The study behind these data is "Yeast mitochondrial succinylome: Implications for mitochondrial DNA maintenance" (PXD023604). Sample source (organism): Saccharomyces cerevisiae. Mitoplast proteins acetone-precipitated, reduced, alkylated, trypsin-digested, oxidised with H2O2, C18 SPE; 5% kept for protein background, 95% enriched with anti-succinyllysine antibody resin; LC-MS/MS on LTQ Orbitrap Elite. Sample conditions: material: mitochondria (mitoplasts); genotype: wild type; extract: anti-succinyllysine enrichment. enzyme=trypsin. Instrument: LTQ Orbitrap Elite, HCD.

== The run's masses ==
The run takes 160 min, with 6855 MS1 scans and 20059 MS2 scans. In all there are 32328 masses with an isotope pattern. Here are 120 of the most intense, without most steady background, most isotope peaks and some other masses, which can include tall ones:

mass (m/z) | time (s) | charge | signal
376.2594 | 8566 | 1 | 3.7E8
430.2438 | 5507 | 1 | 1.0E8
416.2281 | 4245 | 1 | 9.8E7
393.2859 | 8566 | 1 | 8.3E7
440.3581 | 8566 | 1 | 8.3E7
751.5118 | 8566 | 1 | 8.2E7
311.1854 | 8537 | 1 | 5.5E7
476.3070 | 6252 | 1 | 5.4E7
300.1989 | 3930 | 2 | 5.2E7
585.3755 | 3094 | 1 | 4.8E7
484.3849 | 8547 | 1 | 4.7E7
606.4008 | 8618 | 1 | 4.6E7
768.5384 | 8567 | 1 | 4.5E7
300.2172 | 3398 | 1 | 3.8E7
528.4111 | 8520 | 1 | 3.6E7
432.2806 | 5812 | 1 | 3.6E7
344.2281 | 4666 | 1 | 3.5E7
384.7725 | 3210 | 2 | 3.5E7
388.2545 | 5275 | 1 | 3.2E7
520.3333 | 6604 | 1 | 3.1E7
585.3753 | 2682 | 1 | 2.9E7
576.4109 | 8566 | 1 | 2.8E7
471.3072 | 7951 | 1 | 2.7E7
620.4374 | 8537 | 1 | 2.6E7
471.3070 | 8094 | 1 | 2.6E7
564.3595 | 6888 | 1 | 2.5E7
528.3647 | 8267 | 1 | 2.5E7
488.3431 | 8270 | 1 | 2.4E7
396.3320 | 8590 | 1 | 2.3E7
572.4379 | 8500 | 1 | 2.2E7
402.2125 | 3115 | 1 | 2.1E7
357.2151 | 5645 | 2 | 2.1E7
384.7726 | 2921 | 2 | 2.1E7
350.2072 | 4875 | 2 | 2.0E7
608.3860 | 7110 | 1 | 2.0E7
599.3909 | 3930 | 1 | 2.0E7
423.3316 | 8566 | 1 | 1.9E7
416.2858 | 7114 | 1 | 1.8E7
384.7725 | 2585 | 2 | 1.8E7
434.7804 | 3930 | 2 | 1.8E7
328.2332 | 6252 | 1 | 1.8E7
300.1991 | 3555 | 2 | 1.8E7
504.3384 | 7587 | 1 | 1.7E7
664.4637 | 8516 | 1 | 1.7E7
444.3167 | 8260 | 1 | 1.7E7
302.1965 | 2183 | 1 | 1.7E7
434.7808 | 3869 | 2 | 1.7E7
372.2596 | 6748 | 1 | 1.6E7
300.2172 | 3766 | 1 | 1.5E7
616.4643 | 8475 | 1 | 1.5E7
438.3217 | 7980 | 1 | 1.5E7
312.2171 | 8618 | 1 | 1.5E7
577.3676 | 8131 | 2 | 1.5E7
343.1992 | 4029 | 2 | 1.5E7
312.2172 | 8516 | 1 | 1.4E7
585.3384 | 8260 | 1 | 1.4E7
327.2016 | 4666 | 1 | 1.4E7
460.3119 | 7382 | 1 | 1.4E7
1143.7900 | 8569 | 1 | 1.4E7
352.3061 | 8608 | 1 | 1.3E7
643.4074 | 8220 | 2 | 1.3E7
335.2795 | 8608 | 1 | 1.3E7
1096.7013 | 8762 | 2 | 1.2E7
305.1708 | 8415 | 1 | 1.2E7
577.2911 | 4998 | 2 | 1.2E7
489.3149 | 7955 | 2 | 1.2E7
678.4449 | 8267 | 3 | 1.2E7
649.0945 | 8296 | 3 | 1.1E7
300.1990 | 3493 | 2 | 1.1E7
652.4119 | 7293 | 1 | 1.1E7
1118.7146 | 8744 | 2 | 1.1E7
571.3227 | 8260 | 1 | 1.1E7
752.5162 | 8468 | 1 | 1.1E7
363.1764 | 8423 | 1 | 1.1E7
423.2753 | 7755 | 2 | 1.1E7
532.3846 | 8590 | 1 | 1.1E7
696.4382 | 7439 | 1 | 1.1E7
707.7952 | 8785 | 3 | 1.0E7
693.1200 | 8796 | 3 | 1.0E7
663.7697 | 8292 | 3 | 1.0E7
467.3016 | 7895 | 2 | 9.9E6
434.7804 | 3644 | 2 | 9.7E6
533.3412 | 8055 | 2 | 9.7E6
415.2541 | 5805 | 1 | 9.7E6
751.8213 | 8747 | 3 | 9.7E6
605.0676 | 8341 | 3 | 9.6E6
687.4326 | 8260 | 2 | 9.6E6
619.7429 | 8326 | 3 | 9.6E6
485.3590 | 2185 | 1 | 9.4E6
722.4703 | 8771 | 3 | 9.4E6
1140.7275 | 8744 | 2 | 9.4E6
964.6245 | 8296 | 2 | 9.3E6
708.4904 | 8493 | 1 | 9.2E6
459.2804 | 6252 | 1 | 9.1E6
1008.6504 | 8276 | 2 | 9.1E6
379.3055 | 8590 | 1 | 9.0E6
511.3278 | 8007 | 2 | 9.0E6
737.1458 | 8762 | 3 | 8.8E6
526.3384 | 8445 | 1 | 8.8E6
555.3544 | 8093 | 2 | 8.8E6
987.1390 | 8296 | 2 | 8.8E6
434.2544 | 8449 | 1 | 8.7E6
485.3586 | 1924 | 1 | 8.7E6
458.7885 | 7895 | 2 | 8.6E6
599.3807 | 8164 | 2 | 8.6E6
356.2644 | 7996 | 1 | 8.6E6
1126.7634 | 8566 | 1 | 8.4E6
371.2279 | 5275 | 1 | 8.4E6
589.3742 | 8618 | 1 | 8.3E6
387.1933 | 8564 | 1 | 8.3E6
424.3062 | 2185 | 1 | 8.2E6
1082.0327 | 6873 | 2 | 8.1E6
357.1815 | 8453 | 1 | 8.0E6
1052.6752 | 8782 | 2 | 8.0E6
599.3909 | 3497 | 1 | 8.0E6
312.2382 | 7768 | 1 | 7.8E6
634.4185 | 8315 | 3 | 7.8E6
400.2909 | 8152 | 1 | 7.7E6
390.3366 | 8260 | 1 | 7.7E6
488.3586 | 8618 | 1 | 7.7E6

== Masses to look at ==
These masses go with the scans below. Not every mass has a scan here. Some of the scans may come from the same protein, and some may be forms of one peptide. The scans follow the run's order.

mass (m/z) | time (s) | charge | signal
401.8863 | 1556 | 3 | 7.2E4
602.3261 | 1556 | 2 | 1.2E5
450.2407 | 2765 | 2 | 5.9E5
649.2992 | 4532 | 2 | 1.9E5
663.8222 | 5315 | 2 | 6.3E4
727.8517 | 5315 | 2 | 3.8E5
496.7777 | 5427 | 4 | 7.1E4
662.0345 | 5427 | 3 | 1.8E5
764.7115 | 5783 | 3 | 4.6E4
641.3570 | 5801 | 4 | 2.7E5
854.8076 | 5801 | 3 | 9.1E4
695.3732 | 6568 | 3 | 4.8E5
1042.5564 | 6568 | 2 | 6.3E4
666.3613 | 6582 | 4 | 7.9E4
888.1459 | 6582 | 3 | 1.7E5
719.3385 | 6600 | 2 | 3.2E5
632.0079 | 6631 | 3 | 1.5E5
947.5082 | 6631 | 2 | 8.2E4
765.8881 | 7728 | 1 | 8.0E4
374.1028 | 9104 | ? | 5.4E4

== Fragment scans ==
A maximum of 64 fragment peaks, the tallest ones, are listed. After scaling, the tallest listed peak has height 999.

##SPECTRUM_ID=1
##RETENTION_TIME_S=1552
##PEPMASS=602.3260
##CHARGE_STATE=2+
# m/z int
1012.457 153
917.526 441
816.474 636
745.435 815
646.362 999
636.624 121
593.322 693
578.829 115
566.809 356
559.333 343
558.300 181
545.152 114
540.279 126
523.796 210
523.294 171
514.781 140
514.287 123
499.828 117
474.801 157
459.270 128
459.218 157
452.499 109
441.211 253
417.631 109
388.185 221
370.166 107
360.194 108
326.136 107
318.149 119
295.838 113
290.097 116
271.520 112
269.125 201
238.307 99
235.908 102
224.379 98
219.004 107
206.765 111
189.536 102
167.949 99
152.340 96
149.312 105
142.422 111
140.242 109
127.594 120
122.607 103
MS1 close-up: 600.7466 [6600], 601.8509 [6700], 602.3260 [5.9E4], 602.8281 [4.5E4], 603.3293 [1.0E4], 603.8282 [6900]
Hits:
1. ASQTAVSAANRK: 0.99
Fragment matches: 269.125 = b3-H2O+, 388.185 = b4+, 441.211 = b5-H2O+, 459.218 = b5+, 459.270 = y9++, 514.287 = y10-H2O++, 514.781 = y10-NH3++, 523.294 = y10++, 523.796 = y10++ isotope, 540.279 = b6-H2O+, 558.300 = y11-NH3++, 559.333 = y5+, 566.809 = y11++, 593.322 = parent-H2O++, 646.362 = y6+, 745.435 = y7+, 816.474 = y8+, 917.526 = y9+

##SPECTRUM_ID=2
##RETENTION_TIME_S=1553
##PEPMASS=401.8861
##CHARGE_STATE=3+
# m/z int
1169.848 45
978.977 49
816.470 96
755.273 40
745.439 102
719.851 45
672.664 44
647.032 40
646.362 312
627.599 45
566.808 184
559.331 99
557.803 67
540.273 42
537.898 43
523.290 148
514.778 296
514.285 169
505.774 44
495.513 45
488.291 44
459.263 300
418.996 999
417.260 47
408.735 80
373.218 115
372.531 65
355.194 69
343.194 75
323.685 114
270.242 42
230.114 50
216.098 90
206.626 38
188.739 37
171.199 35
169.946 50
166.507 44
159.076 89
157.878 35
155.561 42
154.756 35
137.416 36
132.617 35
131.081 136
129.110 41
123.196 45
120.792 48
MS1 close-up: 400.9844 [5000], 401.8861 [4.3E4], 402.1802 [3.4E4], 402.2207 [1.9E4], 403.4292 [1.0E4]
The same neutral mass as scan 1, in a different charge state and at about the same time. Shared peaks include scan 1's y5+, y6+, y7+, y8+, y9++, y10++ and y11++.
Hits:
1. ASQTAVSAANRK: 0.99
Fragment matches: 131.081 = a2+, 159.076 = b2+, 216.098 = SQ internal, 230.114 = QT internal, 323.685 = y6++, 373.218 = y7++, 408.735 = y8++, 417.260 = y3+, 459.263 = y9++, 488.291 = y4+, 514.285 = y10-H2O++, 514.778 = y10-NH3++, 523.290 = y10++, 540.273 = b6-H2O+, 557.803 = y11-H2O++, 559.331 = y5+, 566.808 = y11++, 646.362 = y6+, 745.439 = y7+, 816.470 = y8+

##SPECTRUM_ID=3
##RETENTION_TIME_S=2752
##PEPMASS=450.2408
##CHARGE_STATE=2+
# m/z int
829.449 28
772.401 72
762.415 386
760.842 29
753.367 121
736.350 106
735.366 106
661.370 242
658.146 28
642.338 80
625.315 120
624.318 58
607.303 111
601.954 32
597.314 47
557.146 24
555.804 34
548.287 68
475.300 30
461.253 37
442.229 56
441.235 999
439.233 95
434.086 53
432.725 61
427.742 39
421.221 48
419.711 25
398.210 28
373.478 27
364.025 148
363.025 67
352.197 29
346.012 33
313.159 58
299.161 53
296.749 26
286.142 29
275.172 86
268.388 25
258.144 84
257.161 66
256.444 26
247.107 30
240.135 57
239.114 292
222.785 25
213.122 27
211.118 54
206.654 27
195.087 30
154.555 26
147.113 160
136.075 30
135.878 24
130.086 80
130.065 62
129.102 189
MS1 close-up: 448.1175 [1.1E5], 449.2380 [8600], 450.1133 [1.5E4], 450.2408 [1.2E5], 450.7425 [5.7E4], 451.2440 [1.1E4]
Hits:
1. HTLSWQK: 0.99
Fragment matches: 129.102 = y1-H2O+, 130.086 = y1-NH3+, 147.113 = y1+, 211.118 = a2+, 239.114 = b2+, 257.161 = y2-H2O+, 258.144 = y2-NH3+, 275.172 = y2+, 313.159 = b5++, 352.197 = b3+, 421.221 = b4-H2O+, 439.233 = b4+, 441.235 = parent-H2O++, 461.253 = y3+, 548.287 = y4+, 597.314 = a5+, 607.303 = b5-H2O+, 625.315 = b5+, 661.370 = y5+, 735.366 = b6-H2O+, 736.350 = b6-NH3+, 753.367 = b6+, 762.415 = y6+

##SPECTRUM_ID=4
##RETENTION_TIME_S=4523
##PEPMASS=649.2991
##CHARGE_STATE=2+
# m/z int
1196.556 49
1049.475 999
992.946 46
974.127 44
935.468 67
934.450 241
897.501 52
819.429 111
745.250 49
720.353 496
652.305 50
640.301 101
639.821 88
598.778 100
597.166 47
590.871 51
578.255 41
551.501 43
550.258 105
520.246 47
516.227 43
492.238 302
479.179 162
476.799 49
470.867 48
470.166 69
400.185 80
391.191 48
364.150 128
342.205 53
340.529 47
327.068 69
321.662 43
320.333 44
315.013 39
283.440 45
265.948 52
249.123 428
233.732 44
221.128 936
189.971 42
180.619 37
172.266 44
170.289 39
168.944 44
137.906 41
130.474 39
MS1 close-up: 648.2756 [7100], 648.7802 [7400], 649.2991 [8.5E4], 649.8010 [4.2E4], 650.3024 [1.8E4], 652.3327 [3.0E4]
Hits:
1. TFDDVK[Succinyl]TTDR: 0.99
Fragment matches: 221.128 = a2+, 249.123 = b2+, 364.150 = b3+, 391.191 = y3+, 479.179 = b4+, 492.238 = y4+, 516.227 = y8-H2O++, 578.255 = b5+, 598.778 = y9++, 640.301 = parent-H2O++, 720.353 = y5+, 819.429 = y6+, 934.450 = y7+, 1049.475 = y8+, 1196.556 = y9+

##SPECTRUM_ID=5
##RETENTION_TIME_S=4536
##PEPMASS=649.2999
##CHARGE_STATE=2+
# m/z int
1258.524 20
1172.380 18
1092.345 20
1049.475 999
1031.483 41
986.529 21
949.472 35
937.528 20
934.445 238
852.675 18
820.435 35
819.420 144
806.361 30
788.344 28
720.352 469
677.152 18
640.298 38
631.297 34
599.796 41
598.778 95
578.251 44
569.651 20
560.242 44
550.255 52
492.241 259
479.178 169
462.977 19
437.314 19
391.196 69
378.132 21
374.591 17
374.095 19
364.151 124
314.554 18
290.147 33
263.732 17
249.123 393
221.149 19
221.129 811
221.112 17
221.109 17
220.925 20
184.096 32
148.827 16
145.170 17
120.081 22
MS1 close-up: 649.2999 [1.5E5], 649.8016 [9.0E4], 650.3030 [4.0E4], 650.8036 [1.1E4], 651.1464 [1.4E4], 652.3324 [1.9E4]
The same precursor as scan 4 and at about the same time. Recurring here: scan 4's b5+, y3+, y4+, y5+, y6+, y7+, y8+ and y9++.
Hits:
1. TFDDVK[Succinyl]TTDR: 0.99
Fragment matches: 120.081 = imm(F), 221.129 = a2+, 249.123 = b2+, 290.147 = y2+, 364.151 = b3+, 378.132 = FDD internal, 391.196 = y3+, 479.178 = b4+, 492.241 = y4+, 550.255 = a5+, 560.242 = b5-H2O+, 578.251 = b5+, 598.778 = y9++, 640.298 = parent-H2O++, 720.352 = y5+, 788.344 = b6-H2O+, 806.361 = b6+, 819.420 = y6+, 934.445 = y7+, 1049.475 = y8+

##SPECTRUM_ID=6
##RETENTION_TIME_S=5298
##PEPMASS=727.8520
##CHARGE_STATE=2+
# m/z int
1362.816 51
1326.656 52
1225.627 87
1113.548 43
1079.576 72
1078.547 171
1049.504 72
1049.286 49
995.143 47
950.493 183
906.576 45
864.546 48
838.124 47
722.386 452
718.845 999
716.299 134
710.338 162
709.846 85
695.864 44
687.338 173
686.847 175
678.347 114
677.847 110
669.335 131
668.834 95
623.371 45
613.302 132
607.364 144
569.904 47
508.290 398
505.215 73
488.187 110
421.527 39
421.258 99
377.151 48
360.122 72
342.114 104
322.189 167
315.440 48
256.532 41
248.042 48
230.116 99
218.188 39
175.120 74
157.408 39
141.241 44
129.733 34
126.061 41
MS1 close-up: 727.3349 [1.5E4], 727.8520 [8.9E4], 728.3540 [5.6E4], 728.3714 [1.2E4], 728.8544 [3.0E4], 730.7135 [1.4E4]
Hits:
1. QTM[Oxidation]QK[Succinyl]DVSVFR: 0.99
Fragment matches: 175.120 = y1+, 230.116 = b2+, 322.189 = y2+, 360.122 = b3-NH3+, 377.151 = b3+, 421.258 = y3+, 488.187 = b4-NH3+, 505.215 = b4+, 508.290 = y4+, 607.364 = y5+, 613.302 = y9++, 716.299 = b5-NH3+, 718.845 = parent-H2O++, 722.386 = y6+, 950.493 = y7+, 1078.547 = y8+, 1326.656 = y10+

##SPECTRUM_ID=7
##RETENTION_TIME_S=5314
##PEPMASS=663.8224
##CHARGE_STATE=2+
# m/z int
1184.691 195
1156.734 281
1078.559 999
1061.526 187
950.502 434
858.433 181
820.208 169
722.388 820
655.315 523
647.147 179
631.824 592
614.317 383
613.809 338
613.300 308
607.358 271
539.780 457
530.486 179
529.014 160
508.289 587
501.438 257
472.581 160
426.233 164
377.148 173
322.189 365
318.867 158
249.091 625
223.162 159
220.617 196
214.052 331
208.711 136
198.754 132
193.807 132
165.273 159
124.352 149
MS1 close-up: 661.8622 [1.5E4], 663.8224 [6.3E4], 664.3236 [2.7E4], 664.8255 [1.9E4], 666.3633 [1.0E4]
Relative to scan 6, the neutral mass is about 128.06 Da lighter. Shared peaks include scan 6's y2+, y4+, y5+, y6+, y7+, y8+ and y9++. Shifted by that mass: that scan's b3+ to 249.091 (b2+ here), b4+ to 377.148 (b3+ here).
Hits:
1. TM[Oxidation]QK[Succinyl]DVSVFR: 0.99
Fragment matches: 249.091 = b2+, 322.189 = y2+, 377.148 = b3+, 508.289 = y4+, 539.780 = y8++, 607.358 = y5+, 613.300 = y9++, 631.824 = parent-CH4SO++, 655.315 = parent-NH3++, 722.388 = y6+, 950.502 = y7+, 1061.526 = y8-NH3+, 1078.559 = y8+

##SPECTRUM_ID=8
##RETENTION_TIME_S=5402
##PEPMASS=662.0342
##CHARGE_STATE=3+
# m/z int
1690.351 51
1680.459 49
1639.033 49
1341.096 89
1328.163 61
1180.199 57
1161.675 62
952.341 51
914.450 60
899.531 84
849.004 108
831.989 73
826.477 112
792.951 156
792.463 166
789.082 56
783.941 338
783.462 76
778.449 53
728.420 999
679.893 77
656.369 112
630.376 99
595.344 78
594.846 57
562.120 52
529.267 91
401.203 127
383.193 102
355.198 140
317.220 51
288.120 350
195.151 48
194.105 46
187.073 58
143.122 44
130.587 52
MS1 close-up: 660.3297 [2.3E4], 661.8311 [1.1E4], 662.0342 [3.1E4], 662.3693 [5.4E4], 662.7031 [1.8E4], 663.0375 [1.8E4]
Hits:
1. ADTLQPGLPHKPLPSDLGK: 0.90
Fragment matches: 187.073 = b2+, 288.120 = b3+, 317.220 = y3+, 383.193 = b4-H2O+, 401.203 = b4+, 529.267 = b5+, 594.846 = y11++, 595.344 = y11++ isotope, 630.376 = PGLPHK internal, 656.369 = parent-NH3+++, 679.893 = y13++, 728.420 = y14++, 783.462 = y15-H2O++, 783.941 = y15-NH3++, 792.463 = y15++, 826.477 = y8+, 849.004 = y16++, 899.531 = y17++

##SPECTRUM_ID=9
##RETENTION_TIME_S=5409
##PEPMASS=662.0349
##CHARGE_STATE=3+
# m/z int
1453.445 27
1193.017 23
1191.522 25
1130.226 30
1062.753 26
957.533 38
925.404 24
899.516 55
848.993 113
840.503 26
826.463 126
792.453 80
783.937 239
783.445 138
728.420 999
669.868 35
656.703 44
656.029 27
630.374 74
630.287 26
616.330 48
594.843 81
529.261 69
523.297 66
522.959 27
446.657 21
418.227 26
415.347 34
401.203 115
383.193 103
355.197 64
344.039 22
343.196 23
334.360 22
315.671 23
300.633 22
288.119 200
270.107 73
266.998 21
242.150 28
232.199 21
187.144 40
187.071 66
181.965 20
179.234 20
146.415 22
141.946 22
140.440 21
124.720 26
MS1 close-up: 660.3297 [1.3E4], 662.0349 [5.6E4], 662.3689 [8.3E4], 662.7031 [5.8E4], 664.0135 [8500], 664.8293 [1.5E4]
Same precursor as scan 8 and at about the same time. The peaks in common include that scan's b4+, b5+, y8+, y11++, y14++, y15++, y16++ and y17++.
Hits:
1. ADTLQPGLPHKPLPSDLGK: 0.90
Fragment matches: 187.071 = b2+, 242.150 = LQ internal, 270.107 = b3-H2O+, 288.119 = b3+, 343.196 = TLQ internal, 383.193 = b4-H2O+, 401.203 = b4+, 529.261 = b5+, 594.843 = y11++, 616.330 = y6+, 630.374 = PGLPHK internal, 656.029 = parent-H2O+++, 728.420 = y14++, 783.445 = y15-H2O++, 783.937 = y15-NH3++, 792.453 = y15++, 826.463 = y8+, 848.993 = y16++, 899.516 = y17++

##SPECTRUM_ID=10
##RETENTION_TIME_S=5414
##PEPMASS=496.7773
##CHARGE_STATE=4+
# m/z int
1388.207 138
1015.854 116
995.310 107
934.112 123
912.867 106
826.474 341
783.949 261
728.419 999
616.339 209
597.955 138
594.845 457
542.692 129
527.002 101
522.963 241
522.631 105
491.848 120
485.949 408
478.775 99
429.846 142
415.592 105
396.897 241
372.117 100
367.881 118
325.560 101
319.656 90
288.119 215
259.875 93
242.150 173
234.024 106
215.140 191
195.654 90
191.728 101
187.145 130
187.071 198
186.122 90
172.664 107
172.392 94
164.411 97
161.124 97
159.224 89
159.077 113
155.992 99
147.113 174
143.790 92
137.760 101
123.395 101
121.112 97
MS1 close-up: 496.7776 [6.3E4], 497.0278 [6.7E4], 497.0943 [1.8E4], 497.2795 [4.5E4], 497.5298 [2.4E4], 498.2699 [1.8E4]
The same neutral mass as scan 8, at another charge and at about the same time. Shared peaks include scan 8's b2+, b3+, y8+, y11++ and y14++.
Hits:
1. ADTLQPGLPHKPLPSDLGK: 0.90
Fragment matches: 147.113 = y1+, 159.077 = a2+, 186.122 = y2-H2O+, 187.071 = b2+, 187.145 = TL-CO internal, 215.140 = TL internal, 242.150 = LQ internal, 288.119 = b3+, 396.897 = y11+++, 485.949 = y14+++, 594.845 = y11++, 616.339 = y6+, 728.419 = y14++, 826.474 = y8+

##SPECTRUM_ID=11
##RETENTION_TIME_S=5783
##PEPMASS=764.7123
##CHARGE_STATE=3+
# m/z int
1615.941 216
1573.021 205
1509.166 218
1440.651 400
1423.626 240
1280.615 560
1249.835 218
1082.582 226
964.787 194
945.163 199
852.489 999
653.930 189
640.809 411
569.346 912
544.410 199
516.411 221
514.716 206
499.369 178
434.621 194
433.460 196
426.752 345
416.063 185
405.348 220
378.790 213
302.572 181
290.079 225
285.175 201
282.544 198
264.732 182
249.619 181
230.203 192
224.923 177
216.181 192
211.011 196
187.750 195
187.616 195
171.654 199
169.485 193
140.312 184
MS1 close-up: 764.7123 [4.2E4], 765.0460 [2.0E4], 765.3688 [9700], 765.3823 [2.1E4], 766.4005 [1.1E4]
Hits:
1. VIDHTLDEK[Succinyl]EC[Carbamidomethyl]PSVPPTVR: 0.60
Fragment matches: 285.175 = y5++, 426.752 = y8++, 569.346 = y5+, 640.809 = b10++, 852.489 = y8+, 1280.615 = b10+, 1423.626 = b11-NH3+, 1440.651 = b11+

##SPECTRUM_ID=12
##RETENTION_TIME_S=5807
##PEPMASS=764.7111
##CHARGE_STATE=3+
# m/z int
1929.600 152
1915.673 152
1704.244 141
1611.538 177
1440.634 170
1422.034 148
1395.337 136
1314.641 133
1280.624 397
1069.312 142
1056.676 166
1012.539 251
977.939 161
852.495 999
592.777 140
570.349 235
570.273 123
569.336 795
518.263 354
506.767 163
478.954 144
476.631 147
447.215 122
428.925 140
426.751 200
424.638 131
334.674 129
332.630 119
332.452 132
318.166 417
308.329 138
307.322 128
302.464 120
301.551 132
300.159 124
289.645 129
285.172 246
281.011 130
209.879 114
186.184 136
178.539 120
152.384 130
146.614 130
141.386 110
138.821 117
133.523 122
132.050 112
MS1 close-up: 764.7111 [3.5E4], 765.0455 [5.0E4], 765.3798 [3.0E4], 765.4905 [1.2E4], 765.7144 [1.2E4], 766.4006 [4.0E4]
Hits:
1. VIDHTLDEK[Succinyl]EC[Carbamidomethyl]PSVPPTVR: 0.60
Fragment matches: 285.172 = y5++, 426.751 = y8++, 506.767 = y9++, 569.336 = y5+, 852.495 = y8+, 1012.539 = y9+, 1280.624 = b10+, 1440.634 = b11+

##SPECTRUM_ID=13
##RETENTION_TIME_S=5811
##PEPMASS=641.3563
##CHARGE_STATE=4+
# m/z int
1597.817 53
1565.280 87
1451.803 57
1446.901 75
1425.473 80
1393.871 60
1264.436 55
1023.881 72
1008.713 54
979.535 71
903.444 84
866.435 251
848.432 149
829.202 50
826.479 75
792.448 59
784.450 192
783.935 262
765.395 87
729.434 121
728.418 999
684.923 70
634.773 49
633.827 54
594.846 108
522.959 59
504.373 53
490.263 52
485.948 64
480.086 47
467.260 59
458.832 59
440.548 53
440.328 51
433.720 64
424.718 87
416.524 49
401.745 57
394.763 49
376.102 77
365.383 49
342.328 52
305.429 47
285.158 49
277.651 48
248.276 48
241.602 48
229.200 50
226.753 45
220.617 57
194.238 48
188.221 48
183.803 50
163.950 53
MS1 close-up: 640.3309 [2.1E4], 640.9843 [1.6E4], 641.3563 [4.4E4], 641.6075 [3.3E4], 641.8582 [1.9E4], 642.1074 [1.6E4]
Relative to scan 9, the neutral mass is about 578.31 Da heavier. The peaks in common include that scan's y11++, y14++ and y15++. Shifted by that mass: that scan's b2+ to 765.395 (b8+ here), b3+ to 866.435 (b9+ here).
Hits:
1. AVAHTVADTLQPGLPHKPLPSDLGK: 0.90
Fragment matches: 424.718 = b9-H2O++, 433.720 = b9++, 485.948 = y14+++, 490.263 = b10++, 594.846 = y11++, 728.418 = y14++, 765.395 = b8+, 783.935 = y15-NH3++, 792.448 = y15++, 848.432 = b9-H2O+, 866.435 = b9+

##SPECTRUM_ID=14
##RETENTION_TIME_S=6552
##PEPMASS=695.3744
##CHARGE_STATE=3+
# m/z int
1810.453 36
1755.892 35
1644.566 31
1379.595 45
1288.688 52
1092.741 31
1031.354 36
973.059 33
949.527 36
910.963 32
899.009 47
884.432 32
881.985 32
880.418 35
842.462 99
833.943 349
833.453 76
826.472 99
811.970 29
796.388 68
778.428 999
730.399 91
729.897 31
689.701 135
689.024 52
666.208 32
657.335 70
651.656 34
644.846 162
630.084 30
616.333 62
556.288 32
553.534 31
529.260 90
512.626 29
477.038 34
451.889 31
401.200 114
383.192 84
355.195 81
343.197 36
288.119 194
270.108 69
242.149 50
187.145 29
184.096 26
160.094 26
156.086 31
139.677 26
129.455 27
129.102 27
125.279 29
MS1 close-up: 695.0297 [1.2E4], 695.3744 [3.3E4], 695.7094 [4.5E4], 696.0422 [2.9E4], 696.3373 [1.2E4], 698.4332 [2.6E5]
Compared with scan 9, this peptide measures about 100.02 Da heavier. Shared peaks include that scan's b3+, b4+, b5+, y6+ and y8+. Moved by the same mass, divided by the ion's charge: that scan's y11++ to 644.846, y14++ to 778.428, y15++ to 842.462, y16++ to 899.009, y17++ to 949.527.
Hits:
1. ADTLQPGLPHK[Succinyl]PLPSDLGK: 0.90
Fragment matches: 129.102 = y1-H2O+, 242.149 = LQ internal, 270.108 = b3-H2O+, 288.119 = b3+, 343.197 = TLQ internal, 383.192 = b4-H2O+, 401.200 = b4+, 529.260 = b5+, 616.333 = y6+, 644.846 = y11++, 689.701 = parent-NH3+++, 729.897 = y13++, 778.428 = y14++, 826.472 = y8+, 833.453 = y15-H2O++, 833.943 = y15-NH3++, 842.462 = y15++, 884.432 = b16++, 899.009 = y16++, 949.527 = y17++, 1288.688 = y11+

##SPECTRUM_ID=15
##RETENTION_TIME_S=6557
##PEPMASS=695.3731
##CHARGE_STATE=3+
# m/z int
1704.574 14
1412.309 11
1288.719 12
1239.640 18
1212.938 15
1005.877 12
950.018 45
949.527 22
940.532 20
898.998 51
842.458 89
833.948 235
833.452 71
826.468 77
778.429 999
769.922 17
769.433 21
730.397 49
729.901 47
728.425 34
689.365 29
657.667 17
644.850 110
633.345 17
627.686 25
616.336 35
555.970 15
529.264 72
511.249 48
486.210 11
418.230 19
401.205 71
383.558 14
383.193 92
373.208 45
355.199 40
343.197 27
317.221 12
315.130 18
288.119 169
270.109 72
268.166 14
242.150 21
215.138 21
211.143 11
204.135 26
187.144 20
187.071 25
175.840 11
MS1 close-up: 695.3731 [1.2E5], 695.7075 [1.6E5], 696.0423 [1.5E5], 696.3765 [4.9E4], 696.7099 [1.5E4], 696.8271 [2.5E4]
Same precursor as scan 14 and at about the same time. The peaks in common include that scan's y6+, y8+, y11++, y13++, y14++, y15++, y16++ and y17++.
Hits:
1. ADTLQPGLPHK[Succinyl]PLPSDLGK: 0.90
Fragment matches: 187.071 = b2+, 187.144 = TL-CO internal, 204.135 = y2+, 211.143 = LP internal, 215.138 = TL internal, 242.150 = LQ internal, 268.166 = PGL internal, 270.109 = b3-H2O+, 288.119 = b3+, 317.221 = y3+, 343.197 = TLQ internal, 373.208 = a4+, 383.193 = b4-H2O+, 401.205 = b4+, 511.249 = b5-H2O+, 529.264 = b5+, 616.336 = y6+, 644.850 = y11++, 689.365 = parent-H2O+++, 729.901 = y13++, 730.397 = y13++ isotope, 769.433 = y14-H2O++, 769.922 = y14-NH3++, 778.429 = y14++, 826.468 = y8+, 833.452 = y15-H2O++, 833.948 = y15-NH3++, 842.458 = y15++, 898.998 = y16++, 949.527 = y17++

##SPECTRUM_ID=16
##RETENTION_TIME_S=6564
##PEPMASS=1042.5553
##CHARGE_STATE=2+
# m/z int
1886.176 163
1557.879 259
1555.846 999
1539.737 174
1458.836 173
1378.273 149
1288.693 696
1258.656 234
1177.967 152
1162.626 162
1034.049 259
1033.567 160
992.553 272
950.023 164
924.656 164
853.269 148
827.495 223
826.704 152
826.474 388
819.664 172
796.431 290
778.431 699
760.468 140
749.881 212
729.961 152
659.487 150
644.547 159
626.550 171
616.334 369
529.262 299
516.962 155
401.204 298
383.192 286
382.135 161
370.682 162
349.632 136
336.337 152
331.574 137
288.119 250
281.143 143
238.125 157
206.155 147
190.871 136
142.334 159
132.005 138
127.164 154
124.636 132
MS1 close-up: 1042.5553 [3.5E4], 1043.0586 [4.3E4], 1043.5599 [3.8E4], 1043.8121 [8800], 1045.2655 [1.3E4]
Hits:
1. ADTLQPGLPHK[Succinyl]PLPSDLGK: 0.40
Fragment matches: 288.119 = b3+, 383.192 = b4-H2O+, 401.204 = b4+, 529.262 = b5+, 616.334 = y6+, 778.431 = y14++, 796.431 = b8+, 826.474 = y8+, 1033.567 = parent-H2O++, 1034.049 = parent-NH3++, 1258.656 = b11+, 1288.693 = y11+, 1555.846 = y14+

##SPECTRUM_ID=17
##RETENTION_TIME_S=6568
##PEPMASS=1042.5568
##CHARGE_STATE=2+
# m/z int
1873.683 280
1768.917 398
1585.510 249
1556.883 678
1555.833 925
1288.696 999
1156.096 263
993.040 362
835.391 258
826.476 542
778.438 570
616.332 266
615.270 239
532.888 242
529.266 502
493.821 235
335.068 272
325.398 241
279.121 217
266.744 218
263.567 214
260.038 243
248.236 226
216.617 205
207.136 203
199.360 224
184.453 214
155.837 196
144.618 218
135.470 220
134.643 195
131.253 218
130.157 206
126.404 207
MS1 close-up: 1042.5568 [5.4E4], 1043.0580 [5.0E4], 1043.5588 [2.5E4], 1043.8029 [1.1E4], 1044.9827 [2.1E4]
Hits:
1. ADTLQPGLPHK[Succinyl]PLPSDLGK: 0.40
Fragment matches: 529.266 = b5+, 616.332 = y6+, 778.438 = y14++, 826.476 = y8+, 1288.696 = y11+, 1555.833 = y14+

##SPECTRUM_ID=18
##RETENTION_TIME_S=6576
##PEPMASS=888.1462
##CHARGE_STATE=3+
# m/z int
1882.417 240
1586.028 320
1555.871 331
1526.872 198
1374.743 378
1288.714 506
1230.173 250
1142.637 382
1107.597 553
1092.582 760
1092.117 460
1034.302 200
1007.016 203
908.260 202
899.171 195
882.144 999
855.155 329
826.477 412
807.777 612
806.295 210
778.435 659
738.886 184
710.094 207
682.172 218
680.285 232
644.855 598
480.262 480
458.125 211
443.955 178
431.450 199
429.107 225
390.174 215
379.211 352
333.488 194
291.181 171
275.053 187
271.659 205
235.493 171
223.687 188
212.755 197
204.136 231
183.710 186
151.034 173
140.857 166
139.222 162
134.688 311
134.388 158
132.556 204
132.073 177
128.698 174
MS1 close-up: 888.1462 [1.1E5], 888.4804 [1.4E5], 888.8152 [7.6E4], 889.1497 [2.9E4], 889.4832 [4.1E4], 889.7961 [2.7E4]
Against scan 14, the neutral mass is about 578.32 Da heavier. The peaks in common include that scan's y8+, y11+, y11++ and y14++. Shifted by that mass: scan 14's b5+ to 1107.597 (b11+ here).
Hits:
1. AVAHTVADTLQPGLPHK[Succinyl]PLPSDLGK: 0.90
Fragment matches: 204.136 = y2+, 379.211 = b4+, 480.262 = b5+, 644.855 = y11++, 778.435 = y14++, 807.777 = y22+++, 826.477 = y8+, 882.144 = parent-H2O+++, 1092.117 = y20++, 1107.597 = b11+, 1142.637 = y21++, 1230.173 = b23++, 1288.714 = y11+, 1374.743 = b14+, 1555.871 = y14+

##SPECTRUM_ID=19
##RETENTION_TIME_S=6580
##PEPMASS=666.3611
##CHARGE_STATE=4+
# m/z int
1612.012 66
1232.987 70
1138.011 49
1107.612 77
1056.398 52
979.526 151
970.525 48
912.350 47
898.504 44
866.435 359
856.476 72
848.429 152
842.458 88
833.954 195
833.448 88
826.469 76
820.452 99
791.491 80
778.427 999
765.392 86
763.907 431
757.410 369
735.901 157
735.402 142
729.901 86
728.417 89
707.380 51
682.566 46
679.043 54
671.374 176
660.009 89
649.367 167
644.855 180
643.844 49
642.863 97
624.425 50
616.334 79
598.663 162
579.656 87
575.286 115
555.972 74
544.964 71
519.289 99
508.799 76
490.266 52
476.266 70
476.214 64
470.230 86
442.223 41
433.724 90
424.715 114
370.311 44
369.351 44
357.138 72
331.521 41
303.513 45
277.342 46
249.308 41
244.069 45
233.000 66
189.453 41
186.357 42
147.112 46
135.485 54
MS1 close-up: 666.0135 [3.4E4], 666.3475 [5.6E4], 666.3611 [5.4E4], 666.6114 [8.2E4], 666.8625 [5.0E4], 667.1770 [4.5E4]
The same neutral mass as scan 18, at another charge and at about the same time. Shared peaks include scan 18's y8+, y11++ and y14++.
Hits:
1. AVAHTVADTLQPGLPHK[Succinyl]PLPSDLGK: 0.90
Fragment matches: 147.112 = y1+, 424.715 = b9-H2O++, 433.724 = b9++, 470.230 = PSDLG internal, 490.266 = b10++, 519.289 = y14+++, 616.334 = y6+, 644.855 = y11++, 729.901 = y13++, 765.392 = b8+, 778.427 = y14++, 820.452 = b23+++, 826.469 = y8+, 833.448 = y15-H2O++, 833.954 = y15-NH3++, 842.458 = y15++, 848.429 = b9-H2O+, 866.435 = b9+, 979.526 = b10+

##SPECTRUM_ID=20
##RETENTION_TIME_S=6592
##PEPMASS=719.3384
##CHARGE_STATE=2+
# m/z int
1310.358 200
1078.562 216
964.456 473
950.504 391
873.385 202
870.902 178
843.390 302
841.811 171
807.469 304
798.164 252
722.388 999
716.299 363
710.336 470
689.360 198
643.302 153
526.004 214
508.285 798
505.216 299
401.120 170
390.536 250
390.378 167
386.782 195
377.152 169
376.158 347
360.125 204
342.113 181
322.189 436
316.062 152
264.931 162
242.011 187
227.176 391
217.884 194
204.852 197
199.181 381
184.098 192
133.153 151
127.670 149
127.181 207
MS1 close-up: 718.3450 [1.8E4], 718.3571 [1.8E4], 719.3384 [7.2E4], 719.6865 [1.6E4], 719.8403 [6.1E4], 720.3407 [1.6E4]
Against scan 6, this peptide measures about 17.03 Da lighter. The peaks in common include that scan's y2+, y4+, y6+, y7+ and y8+. Shifted by that mass: scan 6's b3+ to 360.125.
Hits:
1. [Gln->pyro-Glu]-QTM[Oxidation]QK[Succinyl]DVSVFR: 0.99
Fragment matches: 322.189 = y2+, 342.113 = b3-H2O+, 360.125 = b3+, 377.152 = TM[Oxidation]Q internal, 508.285 = y4+, 710.336 = parent-H2O++, 716.299 = b5+, 722.388 = y6+, 950.504 = y7+, 1078.562 = y8+

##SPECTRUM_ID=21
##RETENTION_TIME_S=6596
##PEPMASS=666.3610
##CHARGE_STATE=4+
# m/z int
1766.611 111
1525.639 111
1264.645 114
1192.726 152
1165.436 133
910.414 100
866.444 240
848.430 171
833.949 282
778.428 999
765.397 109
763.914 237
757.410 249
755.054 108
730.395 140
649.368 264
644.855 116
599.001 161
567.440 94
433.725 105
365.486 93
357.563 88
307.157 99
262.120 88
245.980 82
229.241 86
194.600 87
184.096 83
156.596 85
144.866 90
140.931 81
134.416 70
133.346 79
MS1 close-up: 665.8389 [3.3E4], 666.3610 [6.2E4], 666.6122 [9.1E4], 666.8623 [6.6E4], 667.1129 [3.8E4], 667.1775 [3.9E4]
Hits:
1. AVAHTVADTLQPGLPHKPLPSDLGK[Succinyl]: 0.45
2. AVAHTVADTLQPGLPHK[Succinyl]PLPSDLGK: 0.10
Positional isomers that this scan does not fully resolve.
Fragment matches (best match): 433.725 = b9++, 644.855 = y11++, 765.397 = b8+, 778.428 = y14++, 833.949 = y15-NH3++, 848.430 = b9-H2O+, 866.444 = b9+

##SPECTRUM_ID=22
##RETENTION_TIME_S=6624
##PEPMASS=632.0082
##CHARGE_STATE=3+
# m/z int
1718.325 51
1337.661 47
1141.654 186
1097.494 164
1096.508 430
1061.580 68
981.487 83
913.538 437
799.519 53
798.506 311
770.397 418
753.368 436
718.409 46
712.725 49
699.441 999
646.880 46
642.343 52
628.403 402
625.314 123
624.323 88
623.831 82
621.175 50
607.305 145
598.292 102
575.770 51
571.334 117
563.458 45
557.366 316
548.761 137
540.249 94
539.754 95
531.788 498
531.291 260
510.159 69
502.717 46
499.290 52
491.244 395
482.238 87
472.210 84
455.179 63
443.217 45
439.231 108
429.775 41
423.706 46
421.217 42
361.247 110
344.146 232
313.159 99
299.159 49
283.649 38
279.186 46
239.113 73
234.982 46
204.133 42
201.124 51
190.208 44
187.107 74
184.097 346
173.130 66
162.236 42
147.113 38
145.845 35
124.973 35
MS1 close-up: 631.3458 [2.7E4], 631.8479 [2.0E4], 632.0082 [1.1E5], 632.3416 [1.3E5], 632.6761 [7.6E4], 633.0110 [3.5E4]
Against scan 3, the neutral mass is about 994.54 Da heavier. Shared peaks include scan 3's b2+, b4+, b5+, b5++, b6+ and y1+.
Hits:
1. HTLSWQK[Succinyl]DVAAPVTLK: 0.99
Fragment matches: 147.113 = y1+, 173.130 = LS-CO internal, 201.124 = LS internal, 239.113 = b2+, 279.186 = y5++, 313.159 = b5++, 344.146 = K[Succinyl]D internal, 361.247 = y3+, 421.217 = b4-H2O+, 439.231 = b4+, 443.217 = K[Succinyl]DV internal, 482.238 = b7-H2O++, 491.244 = b7++, 539.754 = b8-H2O++, 540.249 = b8-NH3++, 548.761 = b8++, 557.366 = y5+, 571.334 = y10++, 598.292 = b9++, 607.305 = b5-H2O+, 625.314 = b5+, 628.403 = y6+, 699.441 = y7+, 753.368 = b6+, 798.506 = y8+, 913.538 = y9+, 981.487 = b7+, 1096.508 = b8+, 1141.654 = y10+, 1337.661 = b11+

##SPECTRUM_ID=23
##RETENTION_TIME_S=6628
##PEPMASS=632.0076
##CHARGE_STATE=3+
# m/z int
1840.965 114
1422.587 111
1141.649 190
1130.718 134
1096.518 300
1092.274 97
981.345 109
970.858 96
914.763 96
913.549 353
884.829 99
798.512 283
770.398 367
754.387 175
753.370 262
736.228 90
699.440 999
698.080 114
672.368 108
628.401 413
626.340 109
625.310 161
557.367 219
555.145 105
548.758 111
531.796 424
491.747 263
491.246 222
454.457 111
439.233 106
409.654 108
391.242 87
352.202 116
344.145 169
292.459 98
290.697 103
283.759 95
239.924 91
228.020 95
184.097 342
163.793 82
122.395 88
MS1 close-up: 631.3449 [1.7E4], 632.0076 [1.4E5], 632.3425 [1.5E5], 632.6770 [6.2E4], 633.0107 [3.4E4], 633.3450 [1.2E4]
Same precursor as scan 22 and at about the same time. The peaks in common include scan 22's b8+, b8++, y5+, y6+, y7+, y8+, y9+ and y10+.
Hits:
1. HTLSWQK[Succinyl]DVAAPVTLK: 0.99
Fragment matches: 344.145 = K[Succinyl]D internal, 352.202 = b3+, 391.242 = y8-NH3++, 439.233 = b4+, 491.246 = b7++, 491.747 = b7++ isotope, 548.758 = b8++, 557.367 = y5+, 625.310 = b5+, 626.340 = parent-NH3+++, 628.401 = y6+, 699.440 = y7+, 753.370 = b6+, 798.512 = y8+, 913.549 = y9+, 1096.518 = b8+, 1141.649 = y10+

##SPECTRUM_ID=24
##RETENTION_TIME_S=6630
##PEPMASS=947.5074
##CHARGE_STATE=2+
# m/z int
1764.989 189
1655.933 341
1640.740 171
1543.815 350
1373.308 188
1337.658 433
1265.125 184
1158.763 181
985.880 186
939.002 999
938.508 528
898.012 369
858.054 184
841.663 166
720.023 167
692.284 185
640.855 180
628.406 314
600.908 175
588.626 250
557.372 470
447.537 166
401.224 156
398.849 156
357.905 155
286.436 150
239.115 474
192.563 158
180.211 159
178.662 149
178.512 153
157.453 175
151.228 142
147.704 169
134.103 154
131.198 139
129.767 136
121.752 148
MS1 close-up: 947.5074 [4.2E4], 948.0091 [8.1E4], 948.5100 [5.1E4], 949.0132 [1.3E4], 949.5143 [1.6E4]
The same neutral mass as scan 22, at another charge and at about the same time. Shared peaks include that scan's b2+, b11+, y5+ and y6+.
Hits:
1. HTLSWQK[Succinyl]DVAAPVTLK: 0.60
Fragment matches: 239.115 = b2+, 557.372 = y5+, 628.406 = y6+, 938.508 = parent-H2O++, 939.002 = parent-NH3++, 1337.658 = b11+, 1655.933 = y14+

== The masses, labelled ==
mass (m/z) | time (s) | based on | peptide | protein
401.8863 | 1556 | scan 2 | ASQTAVSAANRK | SDH1
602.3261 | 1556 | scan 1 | ASQTAVSAANRK | SDH1
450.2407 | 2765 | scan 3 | HTLSWQK | SDH1 (or a close relative)
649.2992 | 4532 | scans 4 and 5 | TFDDVK[Succinyl]TTDR | SDH1
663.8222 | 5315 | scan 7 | TM[Oxidation]QK[Succinyl]DVSVFR | SDH1 (or a close relative)
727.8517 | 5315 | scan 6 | QTM[Oxidation]QK[Succinyl]DVSVFR | SDH1
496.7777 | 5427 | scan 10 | ADTLQPGLPHKPLPSDLGK | SDH1
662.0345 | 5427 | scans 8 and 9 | ADTLQPGLPHKPLPSDLGK | SDH1
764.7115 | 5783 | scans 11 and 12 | VIDHTLDEK[Succinyl]EC[Carbamidomethyl]PSVPPTVR (uncertain) | SDH1, if the peptide is right
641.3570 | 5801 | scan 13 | AVAHTVADTLQPGLPHKPLPSDLGK | SDH1
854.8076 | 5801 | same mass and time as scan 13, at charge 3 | AVAHTVADTLQPGLPHKPLPSDLGK | SDH1
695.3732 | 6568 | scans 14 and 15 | ADTLQPGLPHK[Succinyl]PLPSDLGK | SDH1
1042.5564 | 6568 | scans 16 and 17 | ADTLQPGLPHK[Succinyl]PLPSDLGK (only a guess) | SDH1, if the peptide is right
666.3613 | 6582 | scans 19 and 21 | AVAHTVADTLQPGLPHK[Succinyl]PLPSDLGK | SDH1
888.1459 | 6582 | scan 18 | AVAHTVADTLQPGLPHK[Succinyl]PLPSDLGK | SDH1
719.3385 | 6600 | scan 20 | [Gln->pyro-Glu]-QTM[Oxidation]QK[Succinyl]DVSVFR | SDH1
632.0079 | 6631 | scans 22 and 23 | HTLSWQK[Succinyl]DVAAPVTLK | SDH1
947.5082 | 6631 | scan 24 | HTLSWQK[Succinyl]DVAAPVTLK (uncertain) | SDH1, if the peptide is right
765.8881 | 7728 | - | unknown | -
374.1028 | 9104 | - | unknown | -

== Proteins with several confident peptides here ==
- Scans 1, 2, 3, 4, 5, 6, 7, 8, 9, 10, 13, 14, 15, 18, 19, 20, 22 and 23: 8 peptides of Succinate dehydrogenase [ubiquinone] flavoprotein subunit, mitochondrial (SDH1, Q00711). These scans cover residues 459-483, 510-520, 538-547, 568-579 and 601-616 of its 640 residues. 2 of the peptides could also come from a close relative. Scans 11, 12, 16, 17, 21 and 24 may belong here too.